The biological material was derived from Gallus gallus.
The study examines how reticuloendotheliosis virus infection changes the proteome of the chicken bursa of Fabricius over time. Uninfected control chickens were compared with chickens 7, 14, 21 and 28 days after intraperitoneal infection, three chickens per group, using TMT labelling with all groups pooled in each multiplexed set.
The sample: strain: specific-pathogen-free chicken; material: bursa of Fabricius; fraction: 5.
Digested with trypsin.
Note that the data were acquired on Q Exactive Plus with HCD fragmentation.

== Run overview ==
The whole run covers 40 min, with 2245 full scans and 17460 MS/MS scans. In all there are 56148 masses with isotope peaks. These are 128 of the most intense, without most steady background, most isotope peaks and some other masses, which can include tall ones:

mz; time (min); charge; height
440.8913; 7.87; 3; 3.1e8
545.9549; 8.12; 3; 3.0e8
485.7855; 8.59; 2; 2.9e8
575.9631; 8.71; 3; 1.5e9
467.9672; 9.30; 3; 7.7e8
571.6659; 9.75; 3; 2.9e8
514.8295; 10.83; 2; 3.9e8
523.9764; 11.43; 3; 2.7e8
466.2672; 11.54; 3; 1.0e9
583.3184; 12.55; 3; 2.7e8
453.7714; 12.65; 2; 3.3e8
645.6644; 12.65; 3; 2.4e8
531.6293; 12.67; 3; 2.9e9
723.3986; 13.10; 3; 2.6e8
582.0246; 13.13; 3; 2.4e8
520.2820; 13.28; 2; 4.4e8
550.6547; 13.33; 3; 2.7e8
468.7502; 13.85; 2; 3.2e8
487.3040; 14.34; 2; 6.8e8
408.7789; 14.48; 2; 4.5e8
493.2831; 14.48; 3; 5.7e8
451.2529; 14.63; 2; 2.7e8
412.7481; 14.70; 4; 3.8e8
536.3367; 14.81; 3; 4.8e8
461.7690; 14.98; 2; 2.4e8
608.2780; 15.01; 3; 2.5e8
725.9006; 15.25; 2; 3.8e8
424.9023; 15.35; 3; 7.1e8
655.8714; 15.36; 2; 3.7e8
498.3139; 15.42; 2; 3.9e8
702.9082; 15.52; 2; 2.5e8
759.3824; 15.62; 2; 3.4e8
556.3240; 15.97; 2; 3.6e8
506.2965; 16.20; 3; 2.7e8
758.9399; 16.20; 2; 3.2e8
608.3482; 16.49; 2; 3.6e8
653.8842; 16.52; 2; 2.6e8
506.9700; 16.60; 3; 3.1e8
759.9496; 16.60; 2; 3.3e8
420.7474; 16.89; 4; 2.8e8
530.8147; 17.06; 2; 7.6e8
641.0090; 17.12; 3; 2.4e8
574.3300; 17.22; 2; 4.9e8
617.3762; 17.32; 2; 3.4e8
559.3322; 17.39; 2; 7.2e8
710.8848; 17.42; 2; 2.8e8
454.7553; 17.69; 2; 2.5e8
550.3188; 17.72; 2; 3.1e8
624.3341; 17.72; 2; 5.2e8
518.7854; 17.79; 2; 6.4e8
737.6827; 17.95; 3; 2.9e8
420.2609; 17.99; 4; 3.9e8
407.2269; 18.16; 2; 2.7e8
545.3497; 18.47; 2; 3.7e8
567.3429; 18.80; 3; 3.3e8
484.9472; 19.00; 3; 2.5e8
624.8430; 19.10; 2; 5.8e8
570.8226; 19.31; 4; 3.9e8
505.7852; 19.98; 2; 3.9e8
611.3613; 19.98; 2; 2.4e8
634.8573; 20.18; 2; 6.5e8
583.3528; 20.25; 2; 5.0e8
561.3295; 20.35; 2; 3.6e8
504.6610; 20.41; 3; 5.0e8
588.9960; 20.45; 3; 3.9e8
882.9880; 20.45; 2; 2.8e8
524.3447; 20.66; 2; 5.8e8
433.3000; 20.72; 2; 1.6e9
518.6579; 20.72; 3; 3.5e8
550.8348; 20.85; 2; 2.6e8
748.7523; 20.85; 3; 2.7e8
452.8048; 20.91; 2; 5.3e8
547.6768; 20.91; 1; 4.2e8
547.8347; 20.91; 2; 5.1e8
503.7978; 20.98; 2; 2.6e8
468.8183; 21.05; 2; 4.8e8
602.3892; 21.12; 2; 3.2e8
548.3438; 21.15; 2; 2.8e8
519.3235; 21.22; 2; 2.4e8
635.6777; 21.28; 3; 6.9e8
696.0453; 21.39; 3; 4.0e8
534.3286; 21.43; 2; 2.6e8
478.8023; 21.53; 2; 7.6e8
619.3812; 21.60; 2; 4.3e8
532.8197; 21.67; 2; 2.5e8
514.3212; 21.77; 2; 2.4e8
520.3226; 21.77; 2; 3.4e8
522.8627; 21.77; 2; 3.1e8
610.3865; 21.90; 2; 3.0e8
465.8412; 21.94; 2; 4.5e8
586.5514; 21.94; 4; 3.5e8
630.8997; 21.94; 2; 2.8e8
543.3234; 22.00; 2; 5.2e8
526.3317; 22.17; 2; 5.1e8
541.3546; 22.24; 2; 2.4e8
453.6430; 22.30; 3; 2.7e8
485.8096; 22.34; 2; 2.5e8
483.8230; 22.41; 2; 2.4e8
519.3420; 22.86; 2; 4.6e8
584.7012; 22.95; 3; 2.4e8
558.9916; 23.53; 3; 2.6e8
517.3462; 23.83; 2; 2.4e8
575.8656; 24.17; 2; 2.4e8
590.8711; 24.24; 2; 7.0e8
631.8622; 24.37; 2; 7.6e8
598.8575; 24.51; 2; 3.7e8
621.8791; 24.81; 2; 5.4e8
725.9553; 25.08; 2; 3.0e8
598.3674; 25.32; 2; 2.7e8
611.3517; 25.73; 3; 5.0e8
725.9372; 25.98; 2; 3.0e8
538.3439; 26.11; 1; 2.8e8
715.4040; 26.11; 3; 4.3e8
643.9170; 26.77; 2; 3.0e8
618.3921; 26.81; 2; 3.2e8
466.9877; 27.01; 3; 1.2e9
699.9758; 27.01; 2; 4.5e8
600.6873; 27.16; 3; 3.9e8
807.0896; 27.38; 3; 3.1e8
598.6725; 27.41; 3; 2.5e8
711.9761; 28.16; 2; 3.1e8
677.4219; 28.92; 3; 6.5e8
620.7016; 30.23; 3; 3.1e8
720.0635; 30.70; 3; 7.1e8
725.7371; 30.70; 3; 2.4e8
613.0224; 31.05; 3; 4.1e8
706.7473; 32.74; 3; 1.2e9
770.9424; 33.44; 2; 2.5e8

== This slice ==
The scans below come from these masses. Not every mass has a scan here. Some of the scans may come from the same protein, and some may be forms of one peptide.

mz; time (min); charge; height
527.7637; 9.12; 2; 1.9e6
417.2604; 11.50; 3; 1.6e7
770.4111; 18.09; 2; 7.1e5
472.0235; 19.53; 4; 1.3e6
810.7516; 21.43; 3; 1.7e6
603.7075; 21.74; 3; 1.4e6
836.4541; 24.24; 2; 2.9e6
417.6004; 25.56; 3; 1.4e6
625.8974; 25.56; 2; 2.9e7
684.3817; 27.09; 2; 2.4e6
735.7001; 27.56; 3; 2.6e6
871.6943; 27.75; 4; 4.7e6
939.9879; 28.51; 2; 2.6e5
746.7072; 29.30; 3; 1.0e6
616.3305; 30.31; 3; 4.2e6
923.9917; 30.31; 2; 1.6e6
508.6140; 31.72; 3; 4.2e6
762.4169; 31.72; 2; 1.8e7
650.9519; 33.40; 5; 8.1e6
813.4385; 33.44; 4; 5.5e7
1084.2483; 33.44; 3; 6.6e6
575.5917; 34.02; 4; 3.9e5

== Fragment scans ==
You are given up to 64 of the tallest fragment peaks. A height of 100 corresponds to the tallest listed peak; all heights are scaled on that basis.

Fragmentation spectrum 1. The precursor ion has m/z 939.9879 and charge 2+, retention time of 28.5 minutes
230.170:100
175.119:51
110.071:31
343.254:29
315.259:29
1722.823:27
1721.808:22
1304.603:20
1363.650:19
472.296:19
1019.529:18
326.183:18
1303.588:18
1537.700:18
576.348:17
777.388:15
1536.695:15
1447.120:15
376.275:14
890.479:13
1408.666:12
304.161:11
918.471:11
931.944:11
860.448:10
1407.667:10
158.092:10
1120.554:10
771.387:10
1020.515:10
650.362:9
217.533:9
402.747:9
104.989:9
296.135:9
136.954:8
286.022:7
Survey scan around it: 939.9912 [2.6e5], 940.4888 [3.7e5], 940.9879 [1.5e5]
Ions assigned: y1-NH3 (158.092); y1 (175.119); whole tag (230.170); y2 (304.161); a1 (315.259); b1 (343.254); b2 (472.296); b4 (777.388); y7 (860.448); b5 (890.479); b6 (1019.529); b7 (1120.554); b9 (1363.650); y11 (1407.667); y11 isotope (1408.666); y12 (1536.695); y12 isotope (1537.700)
Peptide call: (tmt)-IESW(diox)LETNELVER 90%
Source protein: (E3-independent) E2 ubiquitin-conjugating enzyme (UBE2O, A0A8V1ACU3)

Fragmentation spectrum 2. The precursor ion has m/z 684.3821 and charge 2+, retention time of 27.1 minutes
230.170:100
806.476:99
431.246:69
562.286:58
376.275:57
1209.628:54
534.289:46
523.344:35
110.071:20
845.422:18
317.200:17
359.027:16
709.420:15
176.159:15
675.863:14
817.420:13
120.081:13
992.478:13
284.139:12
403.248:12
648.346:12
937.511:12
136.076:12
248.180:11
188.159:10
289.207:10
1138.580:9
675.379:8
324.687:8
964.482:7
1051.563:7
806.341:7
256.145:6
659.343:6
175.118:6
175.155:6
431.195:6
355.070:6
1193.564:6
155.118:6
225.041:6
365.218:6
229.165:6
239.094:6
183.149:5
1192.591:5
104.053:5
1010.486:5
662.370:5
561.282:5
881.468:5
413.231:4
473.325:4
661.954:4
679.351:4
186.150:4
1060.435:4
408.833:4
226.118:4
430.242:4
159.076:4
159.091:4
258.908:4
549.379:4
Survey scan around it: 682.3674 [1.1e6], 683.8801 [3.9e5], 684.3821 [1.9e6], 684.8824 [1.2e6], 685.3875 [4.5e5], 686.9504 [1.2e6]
Ions assigned: imm(M) (104.053); imm(F) (120.081); imm(W) (159.091); whole tag (230.170); PW-CO internal (256.145); PW internal (284.139); a1 (289.207); b1 (317.200); y1 (376.275); a2 (403.248); b2-H2O (413.231); b2 (431.246); y2 (523.344); a3 (534.289); b3 (562.286); b4 (659.343); prec-H2O++ (675.379); prec-NH3++ (675.863); y3 (709.420); y4 (806.476); a5 (817.420); b5 (845.422); y5 (937.511); b6 (992.478); y6 (1051.563)
Peptide call: (tmt)-SNMPWFK(tmt) 99%
Source protein: Elongation factor 1-alpha 1 (EEF1A, Q90835)

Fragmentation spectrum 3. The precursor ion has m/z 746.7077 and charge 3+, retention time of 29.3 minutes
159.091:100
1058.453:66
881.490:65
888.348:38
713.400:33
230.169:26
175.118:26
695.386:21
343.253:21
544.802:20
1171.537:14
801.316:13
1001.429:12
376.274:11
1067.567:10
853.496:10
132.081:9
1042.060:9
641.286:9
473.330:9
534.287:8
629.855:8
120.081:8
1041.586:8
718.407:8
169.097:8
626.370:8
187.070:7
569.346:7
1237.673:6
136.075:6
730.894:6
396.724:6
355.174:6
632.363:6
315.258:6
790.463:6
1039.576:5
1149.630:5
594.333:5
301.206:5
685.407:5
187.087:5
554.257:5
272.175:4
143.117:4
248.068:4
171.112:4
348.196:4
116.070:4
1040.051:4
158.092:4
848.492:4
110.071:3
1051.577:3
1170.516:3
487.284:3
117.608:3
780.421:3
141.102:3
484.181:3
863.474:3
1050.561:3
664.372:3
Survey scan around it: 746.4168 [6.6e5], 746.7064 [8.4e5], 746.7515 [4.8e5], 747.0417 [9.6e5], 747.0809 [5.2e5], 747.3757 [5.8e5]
Ions assigned: imm(Y) (136.075); PA-CO internal (141.102); LG-CO internal (143.117); y1-NH3 (158.092); imm(W) (159.091); PA internal (169.097); LG internal (171.112); y1 (175.118); EG internal (187.070); whole tag (230.169); SC(cam) internal (248.068); a1 (315.258); b1 (343.253); PAW internal (355.174); y4 (554.257); b3 (569.346); b4 (626.370); y5 (641.286); a5 (685.407); b5-H2O (695.386); b5 (713.400); y6 (801.316); a7 (853.496); b7-H2O (863.474); b7 (881.490); y7 (888.348); y8 (1001.429); a8 (1039.576); y9 (1058.453); b8 (1067.567); y10 (1171.537); b10 (1237.673)
Peptide call: (tmt)-LPEGSPAWLGISC(cam)SSYER 99%
Source protein: Ngfi-A binding protein 1 (Q8QG58)

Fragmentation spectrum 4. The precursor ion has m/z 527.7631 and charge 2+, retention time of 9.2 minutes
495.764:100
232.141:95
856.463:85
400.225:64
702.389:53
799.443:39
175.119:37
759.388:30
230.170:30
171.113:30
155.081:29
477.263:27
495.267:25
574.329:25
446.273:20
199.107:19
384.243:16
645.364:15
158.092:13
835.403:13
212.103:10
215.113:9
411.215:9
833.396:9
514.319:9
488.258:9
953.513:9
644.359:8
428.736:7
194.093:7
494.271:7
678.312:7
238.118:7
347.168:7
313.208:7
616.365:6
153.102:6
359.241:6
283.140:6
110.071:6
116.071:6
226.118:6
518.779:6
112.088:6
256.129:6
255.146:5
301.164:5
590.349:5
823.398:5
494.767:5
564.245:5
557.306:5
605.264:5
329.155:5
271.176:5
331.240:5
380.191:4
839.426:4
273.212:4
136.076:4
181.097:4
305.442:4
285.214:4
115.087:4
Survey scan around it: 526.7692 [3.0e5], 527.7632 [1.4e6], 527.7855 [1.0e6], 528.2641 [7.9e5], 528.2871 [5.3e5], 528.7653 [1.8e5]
Ions assigned: no assignments
Peptide call: no confident match

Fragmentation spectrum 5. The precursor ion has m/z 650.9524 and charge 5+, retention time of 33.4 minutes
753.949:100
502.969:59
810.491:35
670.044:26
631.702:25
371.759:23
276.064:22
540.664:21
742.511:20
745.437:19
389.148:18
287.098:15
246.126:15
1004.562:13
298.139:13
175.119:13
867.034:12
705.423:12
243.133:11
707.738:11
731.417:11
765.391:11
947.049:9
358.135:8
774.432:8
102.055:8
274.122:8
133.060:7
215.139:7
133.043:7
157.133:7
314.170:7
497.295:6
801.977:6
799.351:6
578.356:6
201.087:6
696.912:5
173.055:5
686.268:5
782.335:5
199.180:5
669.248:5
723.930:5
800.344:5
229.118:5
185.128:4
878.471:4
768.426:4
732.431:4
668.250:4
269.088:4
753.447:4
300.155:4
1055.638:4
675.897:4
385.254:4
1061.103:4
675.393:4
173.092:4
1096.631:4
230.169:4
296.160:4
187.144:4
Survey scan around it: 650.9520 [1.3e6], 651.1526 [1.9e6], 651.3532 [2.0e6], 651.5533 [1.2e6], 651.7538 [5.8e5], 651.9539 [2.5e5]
Ions assigned: imm(E) (102.055); imm(C(cam)) (133.043); AL-CO internal (157.133); b2 (173.055); EA-CO internal (173.092); y1 (175.119); AL internal (185.128); TL-CO internal (187.144); EA internal (201.087); TL internal (215.139); LD internal (229.118); whole tag (230.169); LE internal (243.133); C(cam)I-CO internal (246.126); b3-H2O (269.088); C(cam)I internal (274.122); DC(cam) internal (276.064); b3 (287.098); PPT internal (296.160); ALD internal (300.155); LEA internal (314.170); b4 (358.135); y4++ (371.759); y3 (385.254); LDC(cam) internal (389.148); y11+++ (502.969); y12+++ (540.664); y13+++ (578.356); y14+++ (631.702); y15+++ (670.044); b8-H2O (686.268); y10-NH3++ (696.912); y10++ (705.423); y16+++ (707.738); y17+++ (731.417); y4 (742.511); y11-NH3++ (745.437); y11++ (753.949); y18+++ (774.432); b9-H2O (799.351); b9-NH3 (800.344); y12-NH3++ (801.977); y12++ (810.491); y13++ (867.034); y14++ (947.049); y15++ (1004.562); y7 (1055.638); y16++ (1061.103); y17++ (1096.631)
Peptide call: DGNASGTTLLEALDC(cam)ILPPTRPTDK(tmt)PLR 99%
Source protein: Elongation factor 1-alpha 1 (EEF1A, Q90835)

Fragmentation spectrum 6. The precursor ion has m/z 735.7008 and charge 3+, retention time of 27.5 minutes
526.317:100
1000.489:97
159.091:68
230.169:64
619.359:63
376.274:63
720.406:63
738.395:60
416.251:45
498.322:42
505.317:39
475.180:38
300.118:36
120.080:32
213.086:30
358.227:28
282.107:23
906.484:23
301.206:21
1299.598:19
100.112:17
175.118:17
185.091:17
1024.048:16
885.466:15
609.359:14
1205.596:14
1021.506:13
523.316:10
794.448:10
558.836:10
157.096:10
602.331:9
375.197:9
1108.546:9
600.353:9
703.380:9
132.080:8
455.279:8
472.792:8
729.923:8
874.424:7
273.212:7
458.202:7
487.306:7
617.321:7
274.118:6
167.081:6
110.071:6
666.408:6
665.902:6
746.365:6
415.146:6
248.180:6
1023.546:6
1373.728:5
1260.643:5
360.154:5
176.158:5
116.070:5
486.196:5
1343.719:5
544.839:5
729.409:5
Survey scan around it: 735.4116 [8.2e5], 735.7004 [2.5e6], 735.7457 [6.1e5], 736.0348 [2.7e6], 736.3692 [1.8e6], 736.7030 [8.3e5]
Ions assigned: imm(F) (120.080); PS-CO internal (157.096); imm(W) (159.091); PS-H2O internal (167.081); PS internal (185.091); PD internal (213.086); whole tag (230.169); a1 (273.212); DPS-H2O internal (282.107); DPS internal (300.118); b1 (301.206); b2 (358.227); PDF internal (360.154); y1 (376.274); DPSD internal (415.146); b3 (455.279); PDFD internal (475.180); PSDW internal (486.196); y2-H2O (487.306); a4 (498.322); y2 (505.317); b4 (526.317); y3-NH3 (602.331); y3 (619.359); y4-NH3 (703.380); y4 (720.406); b6 (738.395); b7 (885.466); y5 (906.484); b8 (1000.489); y6 (1021.506); y7 (1108.546); y8 (1205.596); b11 (1299.598)
Peptide call: (tmt)-AGPAPDFDPSDWTNEK(tmt) 99%
Source protein: Glutathione S-transferase 2 (GSTM2, P20136)

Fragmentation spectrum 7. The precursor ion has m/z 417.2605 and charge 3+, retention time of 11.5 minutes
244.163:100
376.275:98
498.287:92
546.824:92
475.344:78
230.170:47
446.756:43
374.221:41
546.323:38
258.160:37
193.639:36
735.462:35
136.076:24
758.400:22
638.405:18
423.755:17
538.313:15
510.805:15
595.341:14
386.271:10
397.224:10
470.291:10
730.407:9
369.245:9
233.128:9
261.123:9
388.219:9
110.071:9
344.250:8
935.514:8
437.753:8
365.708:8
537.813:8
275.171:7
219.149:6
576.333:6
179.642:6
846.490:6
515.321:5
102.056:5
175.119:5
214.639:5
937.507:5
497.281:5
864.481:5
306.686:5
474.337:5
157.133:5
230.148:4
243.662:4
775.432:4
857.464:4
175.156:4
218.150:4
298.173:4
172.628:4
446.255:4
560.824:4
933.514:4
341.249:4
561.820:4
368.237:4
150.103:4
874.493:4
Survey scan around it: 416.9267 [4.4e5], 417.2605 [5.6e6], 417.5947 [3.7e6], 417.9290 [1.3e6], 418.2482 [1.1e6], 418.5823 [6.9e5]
Ions assigned: no assignments
Peptide call: no peptide assigned

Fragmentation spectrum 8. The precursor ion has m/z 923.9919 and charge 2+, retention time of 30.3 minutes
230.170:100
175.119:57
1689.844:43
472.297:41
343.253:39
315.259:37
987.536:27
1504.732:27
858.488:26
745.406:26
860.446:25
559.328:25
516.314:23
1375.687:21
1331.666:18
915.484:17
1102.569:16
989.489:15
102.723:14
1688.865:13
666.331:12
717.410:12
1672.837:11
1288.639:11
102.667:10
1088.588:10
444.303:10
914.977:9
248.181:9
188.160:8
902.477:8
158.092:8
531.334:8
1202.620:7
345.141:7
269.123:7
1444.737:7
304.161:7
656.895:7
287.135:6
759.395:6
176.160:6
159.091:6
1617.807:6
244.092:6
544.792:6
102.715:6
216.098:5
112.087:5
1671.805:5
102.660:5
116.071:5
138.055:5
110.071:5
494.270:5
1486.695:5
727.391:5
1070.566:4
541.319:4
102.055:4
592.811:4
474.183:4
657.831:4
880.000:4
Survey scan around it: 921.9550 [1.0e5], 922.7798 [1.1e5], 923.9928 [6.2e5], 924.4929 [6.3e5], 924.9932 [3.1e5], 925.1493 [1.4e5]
Compared with scan 1, this peptide measures about 31.99 Da lighter. The peaks in common include scan 1's b1, b2, y1, y2 and y7. Moved by the same mass: that scan's b4 to 745.406, b5 to 858.488, b6 to 987.536, b9 to 1331.666, y11 to 1375.687.
Ions assigned: imm(E) (102.055); imm(R-NH3) (112.087); y1-NH3 (158.092); imm(W) (159.091); y1 (175.119); TN internal (216.098); whole tag (230.170); NE internal (244.092); y2-NH3 (287.135); y2 (304.161); a1 (315.259); b1 (343.253); ETN internal (345.141); a2 (444.303); b2 (472.297); ETNE internal (474.183); y4 (516.314); a3 (531.334); b3-H2O (541.319); b3 (559.328); a4 (717.410); b4-H2O (727.391); b4 (745.406); y6 (759.395); b5 (858.488); y7 (860.446); prec-H2O++ (914.977); prec-NH3++ (915.484); b6 (987.536); y8 (989.489); b7-H2O (1070.566); b7 (1088.588); y9 (1102.569); b8 (1202.620); y10 (1288.639); b9 (1331.666); y11 (1375.687); b10 (1444.737); y12-H2O (1486.695); y12 (1504.732); b12 (1672.837)
Peptide call: (tmt)-IESWLETNELVER 99%
Source protein: (E3-independent) E2 ubiquitin-conjugating enzyme (UBE2O, A0A8V1ACU3)

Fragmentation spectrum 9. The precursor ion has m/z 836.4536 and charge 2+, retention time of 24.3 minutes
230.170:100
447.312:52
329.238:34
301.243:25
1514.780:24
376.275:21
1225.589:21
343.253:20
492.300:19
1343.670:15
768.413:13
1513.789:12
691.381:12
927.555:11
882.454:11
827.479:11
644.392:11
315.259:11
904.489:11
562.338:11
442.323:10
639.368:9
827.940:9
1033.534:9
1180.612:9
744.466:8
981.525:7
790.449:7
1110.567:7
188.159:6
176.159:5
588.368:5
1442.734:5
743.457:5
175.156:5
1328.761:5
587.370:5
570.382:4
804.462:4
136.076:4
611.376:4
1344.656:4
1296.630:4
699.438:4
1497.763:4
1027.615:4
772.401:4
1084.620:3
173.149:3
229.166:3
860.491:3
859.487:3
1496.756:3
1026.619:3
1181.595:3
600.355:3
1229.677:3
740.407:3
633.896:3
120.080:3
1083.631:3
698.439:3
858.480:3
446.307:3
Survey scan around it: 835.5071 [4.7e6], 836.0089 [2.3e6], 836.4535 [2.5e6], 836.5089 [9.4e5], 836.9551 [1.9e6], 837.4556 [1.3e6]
Ions assigned: imm(F) (120.080); imm(Y) (136.076); whole tag (230.170); a1 (301.243); b1 (329.238); y1 (376.275); y2 (447.312); b2 (492.300); y3 (562.338); a3 (611.376); b3 (639.368); y4 (691.381); b4 (768.413); y5 (790.449); prec-NH3++ (827.940); b5 (882.454); y6 (904.489); b6 (981.525); y7 (1033.534); b7 (1110.567); y8 (1180.612); b8 (1225.589); b9 (1296.630); y9 (1343.670)
Peptide call: (tmt)-VYFENVEDAK(tmt) 99%
Source protein: Transformer-2 protein homolog beta (Q9DDU8)

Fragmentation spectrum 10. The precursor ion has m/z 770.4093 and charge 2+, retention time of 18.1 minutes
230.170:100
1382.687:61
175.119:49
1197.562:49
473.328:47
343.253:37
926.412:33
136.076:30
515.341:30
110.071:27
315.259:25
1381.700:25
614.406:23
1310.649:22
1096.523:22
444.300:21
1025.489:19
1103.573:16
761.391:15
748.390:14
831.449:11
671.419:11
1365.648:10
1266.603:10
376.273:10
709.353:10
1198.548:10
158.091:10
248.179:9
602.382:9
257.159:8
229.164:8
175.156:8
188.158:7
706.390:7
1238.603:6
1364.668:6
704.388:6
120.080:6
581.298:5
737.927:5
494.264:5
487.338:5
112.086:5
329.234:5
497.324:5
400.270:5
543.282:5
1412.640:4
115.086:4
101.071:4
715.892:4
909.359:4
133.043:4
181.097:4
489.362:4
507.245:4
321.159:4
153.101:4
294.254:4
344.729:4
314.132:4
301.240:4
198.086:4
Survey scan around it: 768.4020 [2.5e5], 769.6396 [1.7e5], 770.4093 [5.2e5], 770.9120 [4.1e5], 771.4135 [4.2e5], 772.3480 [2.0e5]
Ions assigned: imm(Q) (101.071); imm(R-NH3) (112.086); imm(C(cam)) (133.043); imm(Y) (136.076); y1-NH3 (158.091); y1 (175.119); whole tag (230.170); y2-NH3 (257.159); a1 (315.259); b1 (343.253); b2 (444.300); a3 (487.338); y4 (494.264); b3-H2O (497.324); b3 (515.341); y5 (581.298); b4 (614.406); b5 (671.419); y6 (709.353); prec-H2O++ (761.391); b6 (831.449); y8 (926.412); y9 (1025.489); y10 (1096.523); b9 (1103.573); y11 (1197.562)
Peptide call: (tmt)-LTAVGC(cam)QSGYVR 99%
Source protein: KICSTOR complex protein kaptin (KPTN, A0A1D5PJB7)

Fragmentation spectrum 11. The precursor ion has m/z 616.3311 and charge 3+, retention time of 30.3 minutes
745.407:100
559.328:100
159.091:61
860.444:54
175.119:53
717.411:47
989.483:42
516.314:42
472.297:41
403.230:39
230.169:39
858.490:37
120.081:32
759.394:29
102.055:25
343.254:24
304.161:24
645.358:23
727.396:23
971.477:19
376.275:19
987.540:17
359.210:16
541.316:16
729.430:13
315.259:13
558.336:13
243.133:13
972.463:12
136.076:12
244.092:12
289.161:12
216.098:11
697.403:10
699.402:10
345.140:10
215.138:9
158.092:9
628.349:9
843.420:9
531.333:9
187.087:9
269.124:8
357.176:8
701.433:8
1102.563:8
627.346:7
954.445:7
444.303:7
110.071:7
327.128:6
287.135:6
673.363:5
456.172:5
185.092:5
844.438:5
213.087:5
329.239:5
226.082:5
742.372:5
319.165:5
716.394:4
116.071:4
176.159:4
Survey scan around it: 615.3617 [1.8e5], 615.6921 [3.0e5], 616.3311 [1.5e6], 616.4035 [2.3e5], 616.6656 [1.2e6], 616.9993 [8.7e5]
The same neutral mass as scan 8, at another charge and at about the same time. Shared peaks include that scan's b6, y1, y2, y4, y6, y7, y8 and y9.
Ions assigned: imm(E) (102.055); y1-NH3 (158.092); imm(W) (159.091); y1 (175.119); LE-CO internal (215.138); TN internal (216.098); NE-H2O internal (226.082); whole tag (230.169); LE internal (243.133); NE internal (244.092); y2-NH3 (287.135); y2 (304.161); a1 (315.259); ETN-H2O internal (327.128); b1 (343.254); ETN internal (345.140); NEL internal (357.176); y3 (403.230); a2 (444.303); b2 (472.297); y4 (516.314); a3 (531.333); b3-H2O (541.316); b3 (559.328); y5-H2O (627.346); y5 (645.358); a4 (717.411); b4-H2O (727.396); y6-NH3 (742.372); b4 (745.407); y6 (759.394); y7-NH3 (843.420); b5 (858.490); y7 (860.444); y8-H2O (971.477); y8-NH3 (972.463); b6 (987.540); y8 (989.483); y9 (1102.563)
Peptide call: (tmt)-IESWLETNELVER 99%
Source protein: (E3-independent) E2 ubiquitin-conjugating enzyme (UBE2O, A0A8V1ACU3)

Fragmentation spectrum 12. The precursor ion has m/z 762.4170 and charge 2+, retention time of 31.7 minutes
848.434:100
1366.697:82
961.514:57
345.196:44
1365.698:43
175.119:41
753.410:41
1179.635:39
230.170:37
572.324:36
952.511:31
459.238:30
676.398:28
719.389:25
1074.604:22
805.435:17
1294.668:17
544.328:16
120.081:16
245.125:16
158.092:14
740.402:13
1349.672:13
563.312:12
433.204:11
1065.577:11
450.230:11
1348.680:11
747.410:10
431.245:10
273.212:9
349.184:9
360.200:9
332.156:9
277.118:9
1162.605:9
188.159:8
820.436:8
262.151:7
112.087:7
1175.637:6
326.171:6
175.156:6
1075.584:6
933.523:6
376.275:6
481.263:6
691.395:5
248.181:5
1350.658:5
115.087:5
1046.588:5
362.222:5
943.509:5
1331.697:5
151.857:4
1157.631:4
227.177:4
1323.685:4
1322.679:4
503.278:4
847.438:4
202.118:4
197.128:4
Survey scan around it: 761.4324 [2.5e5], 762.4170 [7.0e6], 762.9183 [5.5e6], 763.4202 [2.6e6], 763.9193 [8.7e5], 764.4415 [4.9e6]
Ions assigned: imm(R-NH3) (112.087); imm(F) (120.081); y1-NH3 (158.092); y1 (175.119); II internal (227.177); whole tag (230.170); y2-NH3 (245.125); y2 (262.151); FE internal (277.118); y3-NH3 (332.156); b1 (345.196); y3 (349.184); a2 (431.245); y4-NH3 (433.204); y4 (450.230); b2 (459.238); a3 (544.328); y5 (563.312); b3 (572.324); y6 (676.398); a4 (691.395); b4 (719.389); prec-H2O++ (753.410); y7 (805.435); a5 (820.436); b5 (848.434); a6 (933.523); b6-H2O (943.509); y8 (952.511); b6 (961.514); y9 (1065.577); b7 (1074.604); b8-H2O (1157.631); y10-NH3 (1162.605); b8 (1175.637); y10 (1179.635); b10-H2O (1331.697)
Peptide call: (tmt)-DNLFEIITSSR 99%
Source protein: Pleckstrin homology domain containing A2 (PLEKHA2, A0A8V0Z1B3)

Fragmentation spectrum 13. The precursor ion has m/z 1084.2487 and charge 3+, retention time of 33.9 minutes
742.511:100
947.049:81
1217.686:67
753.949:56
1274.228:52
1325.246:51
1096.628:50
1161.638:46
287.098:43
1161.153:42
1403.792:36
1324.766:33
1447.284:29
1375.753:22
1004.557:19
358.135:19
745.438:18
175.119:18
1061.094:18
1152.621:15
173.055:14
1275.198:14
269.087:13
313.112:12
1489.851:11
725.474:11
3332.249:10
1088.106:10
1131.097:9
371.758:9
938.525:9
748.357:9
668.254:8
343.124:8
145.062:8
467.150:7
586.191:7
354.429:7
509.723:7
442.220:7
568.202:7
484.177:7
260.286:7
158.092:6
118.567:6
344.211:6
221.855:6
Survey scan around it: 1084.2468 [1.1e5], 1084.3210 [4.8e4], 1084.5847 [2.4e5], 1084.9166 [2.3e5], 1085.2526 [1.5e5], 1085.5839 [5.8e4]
The same neutral mass as scan 5, in a different charge state. Shared peaks include scan 5's y1, y4, y4++, y11++, y14++, y15++, y16++ and y17++.
Ions assigned: a2 (145.062); y1-NH3 (158.092); b2 (173.055); y1 (175.119); b3-H2O (269.087); b3 (287.098); b4 (358.135); y4++ (371.758); b6-H2O (484.177); y4 (742.511); y11-NH3++ (745.438); y11++ (753.949); y14-NH3++ (938.525); y14++ (947.049); y15++ (1004.557); y16++ (1061.094); y17-NH3++ (1088.106); y17++ (1096.628); y18-NH3++ (1152.621); y18++ (1161.153); y19++ (1217.686); y20++ (1274.228); y21++ (1324.766); y23++ (1403.792); y24++ (1447.284); y11-NH3 (1489.851)
Peptide call: DGNASGTTLLEALDC(cam)ILPPTRPTDK(tmt)PLR 99%
Source protein: Elongation factor 1-alpha 1 (EEF1A, Q90835)

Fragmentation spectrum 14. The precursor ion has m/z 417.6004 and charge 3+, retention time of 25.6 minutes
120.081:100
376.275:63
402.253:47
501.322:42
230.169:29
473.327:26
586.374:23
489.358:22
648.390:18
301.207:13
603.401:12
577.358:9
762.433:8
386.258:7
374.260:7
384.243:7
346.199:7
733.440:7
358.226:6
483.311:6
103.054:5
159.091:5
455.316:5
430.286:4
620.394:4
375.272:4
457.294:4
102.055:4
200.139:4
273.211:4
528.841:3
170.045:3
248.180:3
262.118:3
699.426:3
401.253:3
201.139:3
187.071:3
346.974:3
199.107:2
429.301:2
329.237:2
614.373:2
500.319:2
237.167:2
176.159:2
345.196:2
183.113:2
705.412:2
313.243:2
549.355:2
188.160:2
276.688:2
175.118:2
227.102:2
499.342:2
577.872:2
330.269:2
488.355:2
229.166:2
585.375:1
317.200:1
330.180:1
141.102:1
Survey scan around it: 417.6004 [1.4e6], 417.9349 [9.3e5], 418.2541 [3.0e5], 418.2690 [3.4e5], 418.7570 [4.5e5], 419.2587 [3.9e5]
Ions assigned: imm(F) (120.081); whole tag (230.169); FN internal (262.118); a1 (273.211); b1 (301.207); a2 (374.260); y1 (376.275); b2-H2O (384.243); b2 (402.253); a3 (473.327); b3-H2O (483.311); y2 (489.358); b3 (501.322); y3-NH3 (586.374); y3 (603.401); a4 (620.394); b4 (648.390); y4-NH3 (733.440); b5 (762.433)
Peptide call: (tmt)-ATVFNLK(tmt) 99%
Source protein: Eukaryotic translation initiation factor 2A (EIF2A, Q5ZKC1)

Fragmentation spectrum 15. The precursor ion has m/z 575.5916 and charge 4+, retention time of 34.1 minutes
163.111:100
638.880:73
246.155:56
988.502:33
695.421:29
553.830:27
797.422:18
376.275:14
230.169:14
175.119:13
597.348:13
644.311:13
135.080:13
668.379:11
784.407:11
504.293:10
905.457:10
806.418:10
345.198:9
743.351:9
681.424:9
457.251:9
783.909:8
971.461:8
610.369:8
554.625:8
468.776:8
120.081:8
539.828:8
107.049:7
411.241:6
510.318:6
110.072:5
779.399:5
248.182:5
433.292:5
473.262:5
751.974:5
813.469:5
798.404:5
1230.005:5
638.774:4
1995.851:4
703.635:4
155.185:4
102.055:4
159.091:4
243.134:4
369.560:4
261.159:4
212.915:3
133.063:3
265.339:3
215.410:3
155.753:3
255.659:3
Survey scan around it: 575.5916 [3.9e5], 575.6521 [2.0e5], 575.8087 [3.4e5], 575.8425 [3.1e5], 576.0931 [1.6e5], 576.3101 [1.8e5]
Ions assigned: imm(E) (102.055); imm(H) (110.072); y1 (175.119); whole tag (230.169); y4++ (255.659); y3 (411.241); b7++ (468.776); b8++ (504.293); y4 (510.318); b9++ (553.830); y5 (597.348); b10++ (610.369); b11++ (638.880); y6 (668.379); b12++ (695.421); b13++ (751.974); y7 (797.422)
Peptide call: (tmt)-GRPLGPEAVLGLLEASVVHR 99%
Source protein: RNA pseudouridine synthase D3 (RPUSD3, A0A8V0ZRV6)

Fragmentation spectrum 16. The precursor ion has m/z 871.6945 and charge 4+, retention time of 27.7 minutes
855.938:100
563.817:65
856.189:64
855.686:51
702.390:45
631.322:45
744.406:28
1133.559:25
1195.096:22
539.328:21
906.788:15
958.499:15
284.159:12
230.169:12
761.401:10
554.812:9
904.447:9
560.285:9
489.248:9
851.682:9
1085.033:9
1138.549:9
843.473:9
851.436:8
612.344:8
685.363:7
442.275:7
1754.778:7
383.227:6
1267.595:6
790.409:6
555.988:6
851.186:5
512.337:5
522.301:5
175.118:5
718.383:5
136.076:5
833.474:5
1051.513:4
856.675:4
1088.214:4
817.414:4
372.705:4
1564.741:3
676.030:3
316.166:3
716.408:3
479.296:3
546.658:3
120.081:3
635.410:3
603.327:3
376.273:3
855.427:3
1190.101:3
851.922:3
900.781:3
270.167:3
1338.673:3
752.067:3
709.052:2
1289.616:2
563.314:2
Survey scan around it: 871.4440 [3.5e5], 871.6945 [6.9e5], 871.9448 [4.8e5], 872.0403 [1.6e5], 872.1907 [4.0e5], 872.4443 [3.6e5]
Ions assigned: imm(F) (120.081); imm(Y) (136.076); y1 (175.118); whole tag (230.169); y5++ (270.167); y4 (442.275); b3 (489.248); PGK(tmt) internal (512.337); y5-NH3 (522.301); y5 (539.328); b4 (560.285); a5 (603.327); b5 (631.322); y6-NH3 (685.363); y6 (702.390); a6 (716.408); b6 (744.406); y7 (817.414); b7 (843.473); prec-CH4SO++++ (855.686); prec-CH4SO++++ isotope (855.938); prec-CH4SO++++ 2nd isotope (856.189); y8 (904.447); b8 (958.499); y9 (1051.513); y17++ (1085.033); y18++ (1133.559); y10 (1138.549); y19++ (1190.101); y11 (1267.595); y15 (1754.778)
Peptide call: (tmt)-SGDAAIVDM(ox)IPGK(tmt)PMC(cam)VESFSDYPPLGR 90%
Source protein: Elongation factor 1-alpha 1 (EEF1A, Q90835)

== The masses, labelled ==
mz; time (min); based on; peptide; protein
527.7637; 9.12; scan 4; unassigned; -
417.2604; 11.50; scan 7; unassigned; -
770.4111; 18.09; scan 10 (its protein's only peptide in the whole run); (tmt)-LTAVGC(cam)QSGYVR; KPTN (rests on one peptide)
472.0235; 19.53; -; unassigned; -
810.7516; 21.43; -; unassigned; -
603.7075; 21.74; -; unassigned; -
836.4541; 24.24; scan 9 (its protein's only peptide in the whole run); (tmt)-VYFENVEDAK(tmt); Transformer-2 protein homolog beta (Q9DDU8) (rests on one peptide)
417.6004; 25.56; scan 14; (tmt)-ATVFNLK(tmt); EIF2A
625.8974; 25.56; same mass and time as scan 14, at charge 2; (tmt)-ATVFNLK(tmt); EIF2A
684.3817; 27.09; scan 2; (tmt)-SNMPWFK(tmt); EEF1A
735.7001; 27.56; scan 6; (tmt)-AGPAPDFDPSDWTNEK(tmt); GSTM2
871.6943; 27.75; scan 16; (tmt)-SGDAAIVDM(ox)IPGK(tmt)PMC(cam)VESFSDYPPLGR; EEF1A
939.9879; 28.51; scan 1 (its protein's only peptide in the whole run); (tmt)-IESW(diox)LETNELVER; UBE2O (rests on one peptide)
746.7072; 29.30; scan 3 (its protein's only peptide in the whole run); (tmt)-LPEGSPAWLGISC(cam)SSYER; Ngfi-A binding protein 1 (Q8QG58) (rests on one peptide)
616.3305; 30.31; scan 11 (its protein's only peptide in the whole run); (tmt)-IESWLETNELVER; UBE2O (rests on one peptide)
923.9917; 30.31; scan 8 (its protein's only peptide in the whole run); (tmt)-IESWLETNELVER; UBE2O (rests on one peptide)
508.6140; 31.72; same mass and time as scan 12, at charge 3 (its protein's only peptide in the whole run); (tmt)-DNLFEIITSSR; PLEKHA2 (rests on one peptide)
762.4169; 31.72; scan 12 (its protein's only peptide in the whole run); (tmt)-DNLFEIITSSR; PLEKHA2 (rests on one peptide)
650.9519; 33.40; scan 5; DGNASGTTLLEALDC(cam)ILPPTRPTDK(tmt)PLR; EEF1A
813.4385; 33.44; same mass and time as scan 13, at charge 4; DGNASGTTLLEALDC(cam)ILPPTRPTDK(tmt)PLR; EEF1A
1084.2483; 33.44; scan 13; DGNASGTTLLEALDC(cam)ILPPTRPTDK(tmt)PLR; EEF1A
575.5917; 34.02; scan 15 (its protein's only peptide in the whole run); (tmt)-GRPLGPEAVLGLLEASVVHR; RPUSD3 (rests on one peptide)

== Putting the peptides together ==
- Scans 2, 5, 13 and 16: 3 peptides of Elongation factor 1-alpha 1 (EEF1A, Q90835). These scans cover residues 206-212, 220-247 and 396-423 of its 462 residues.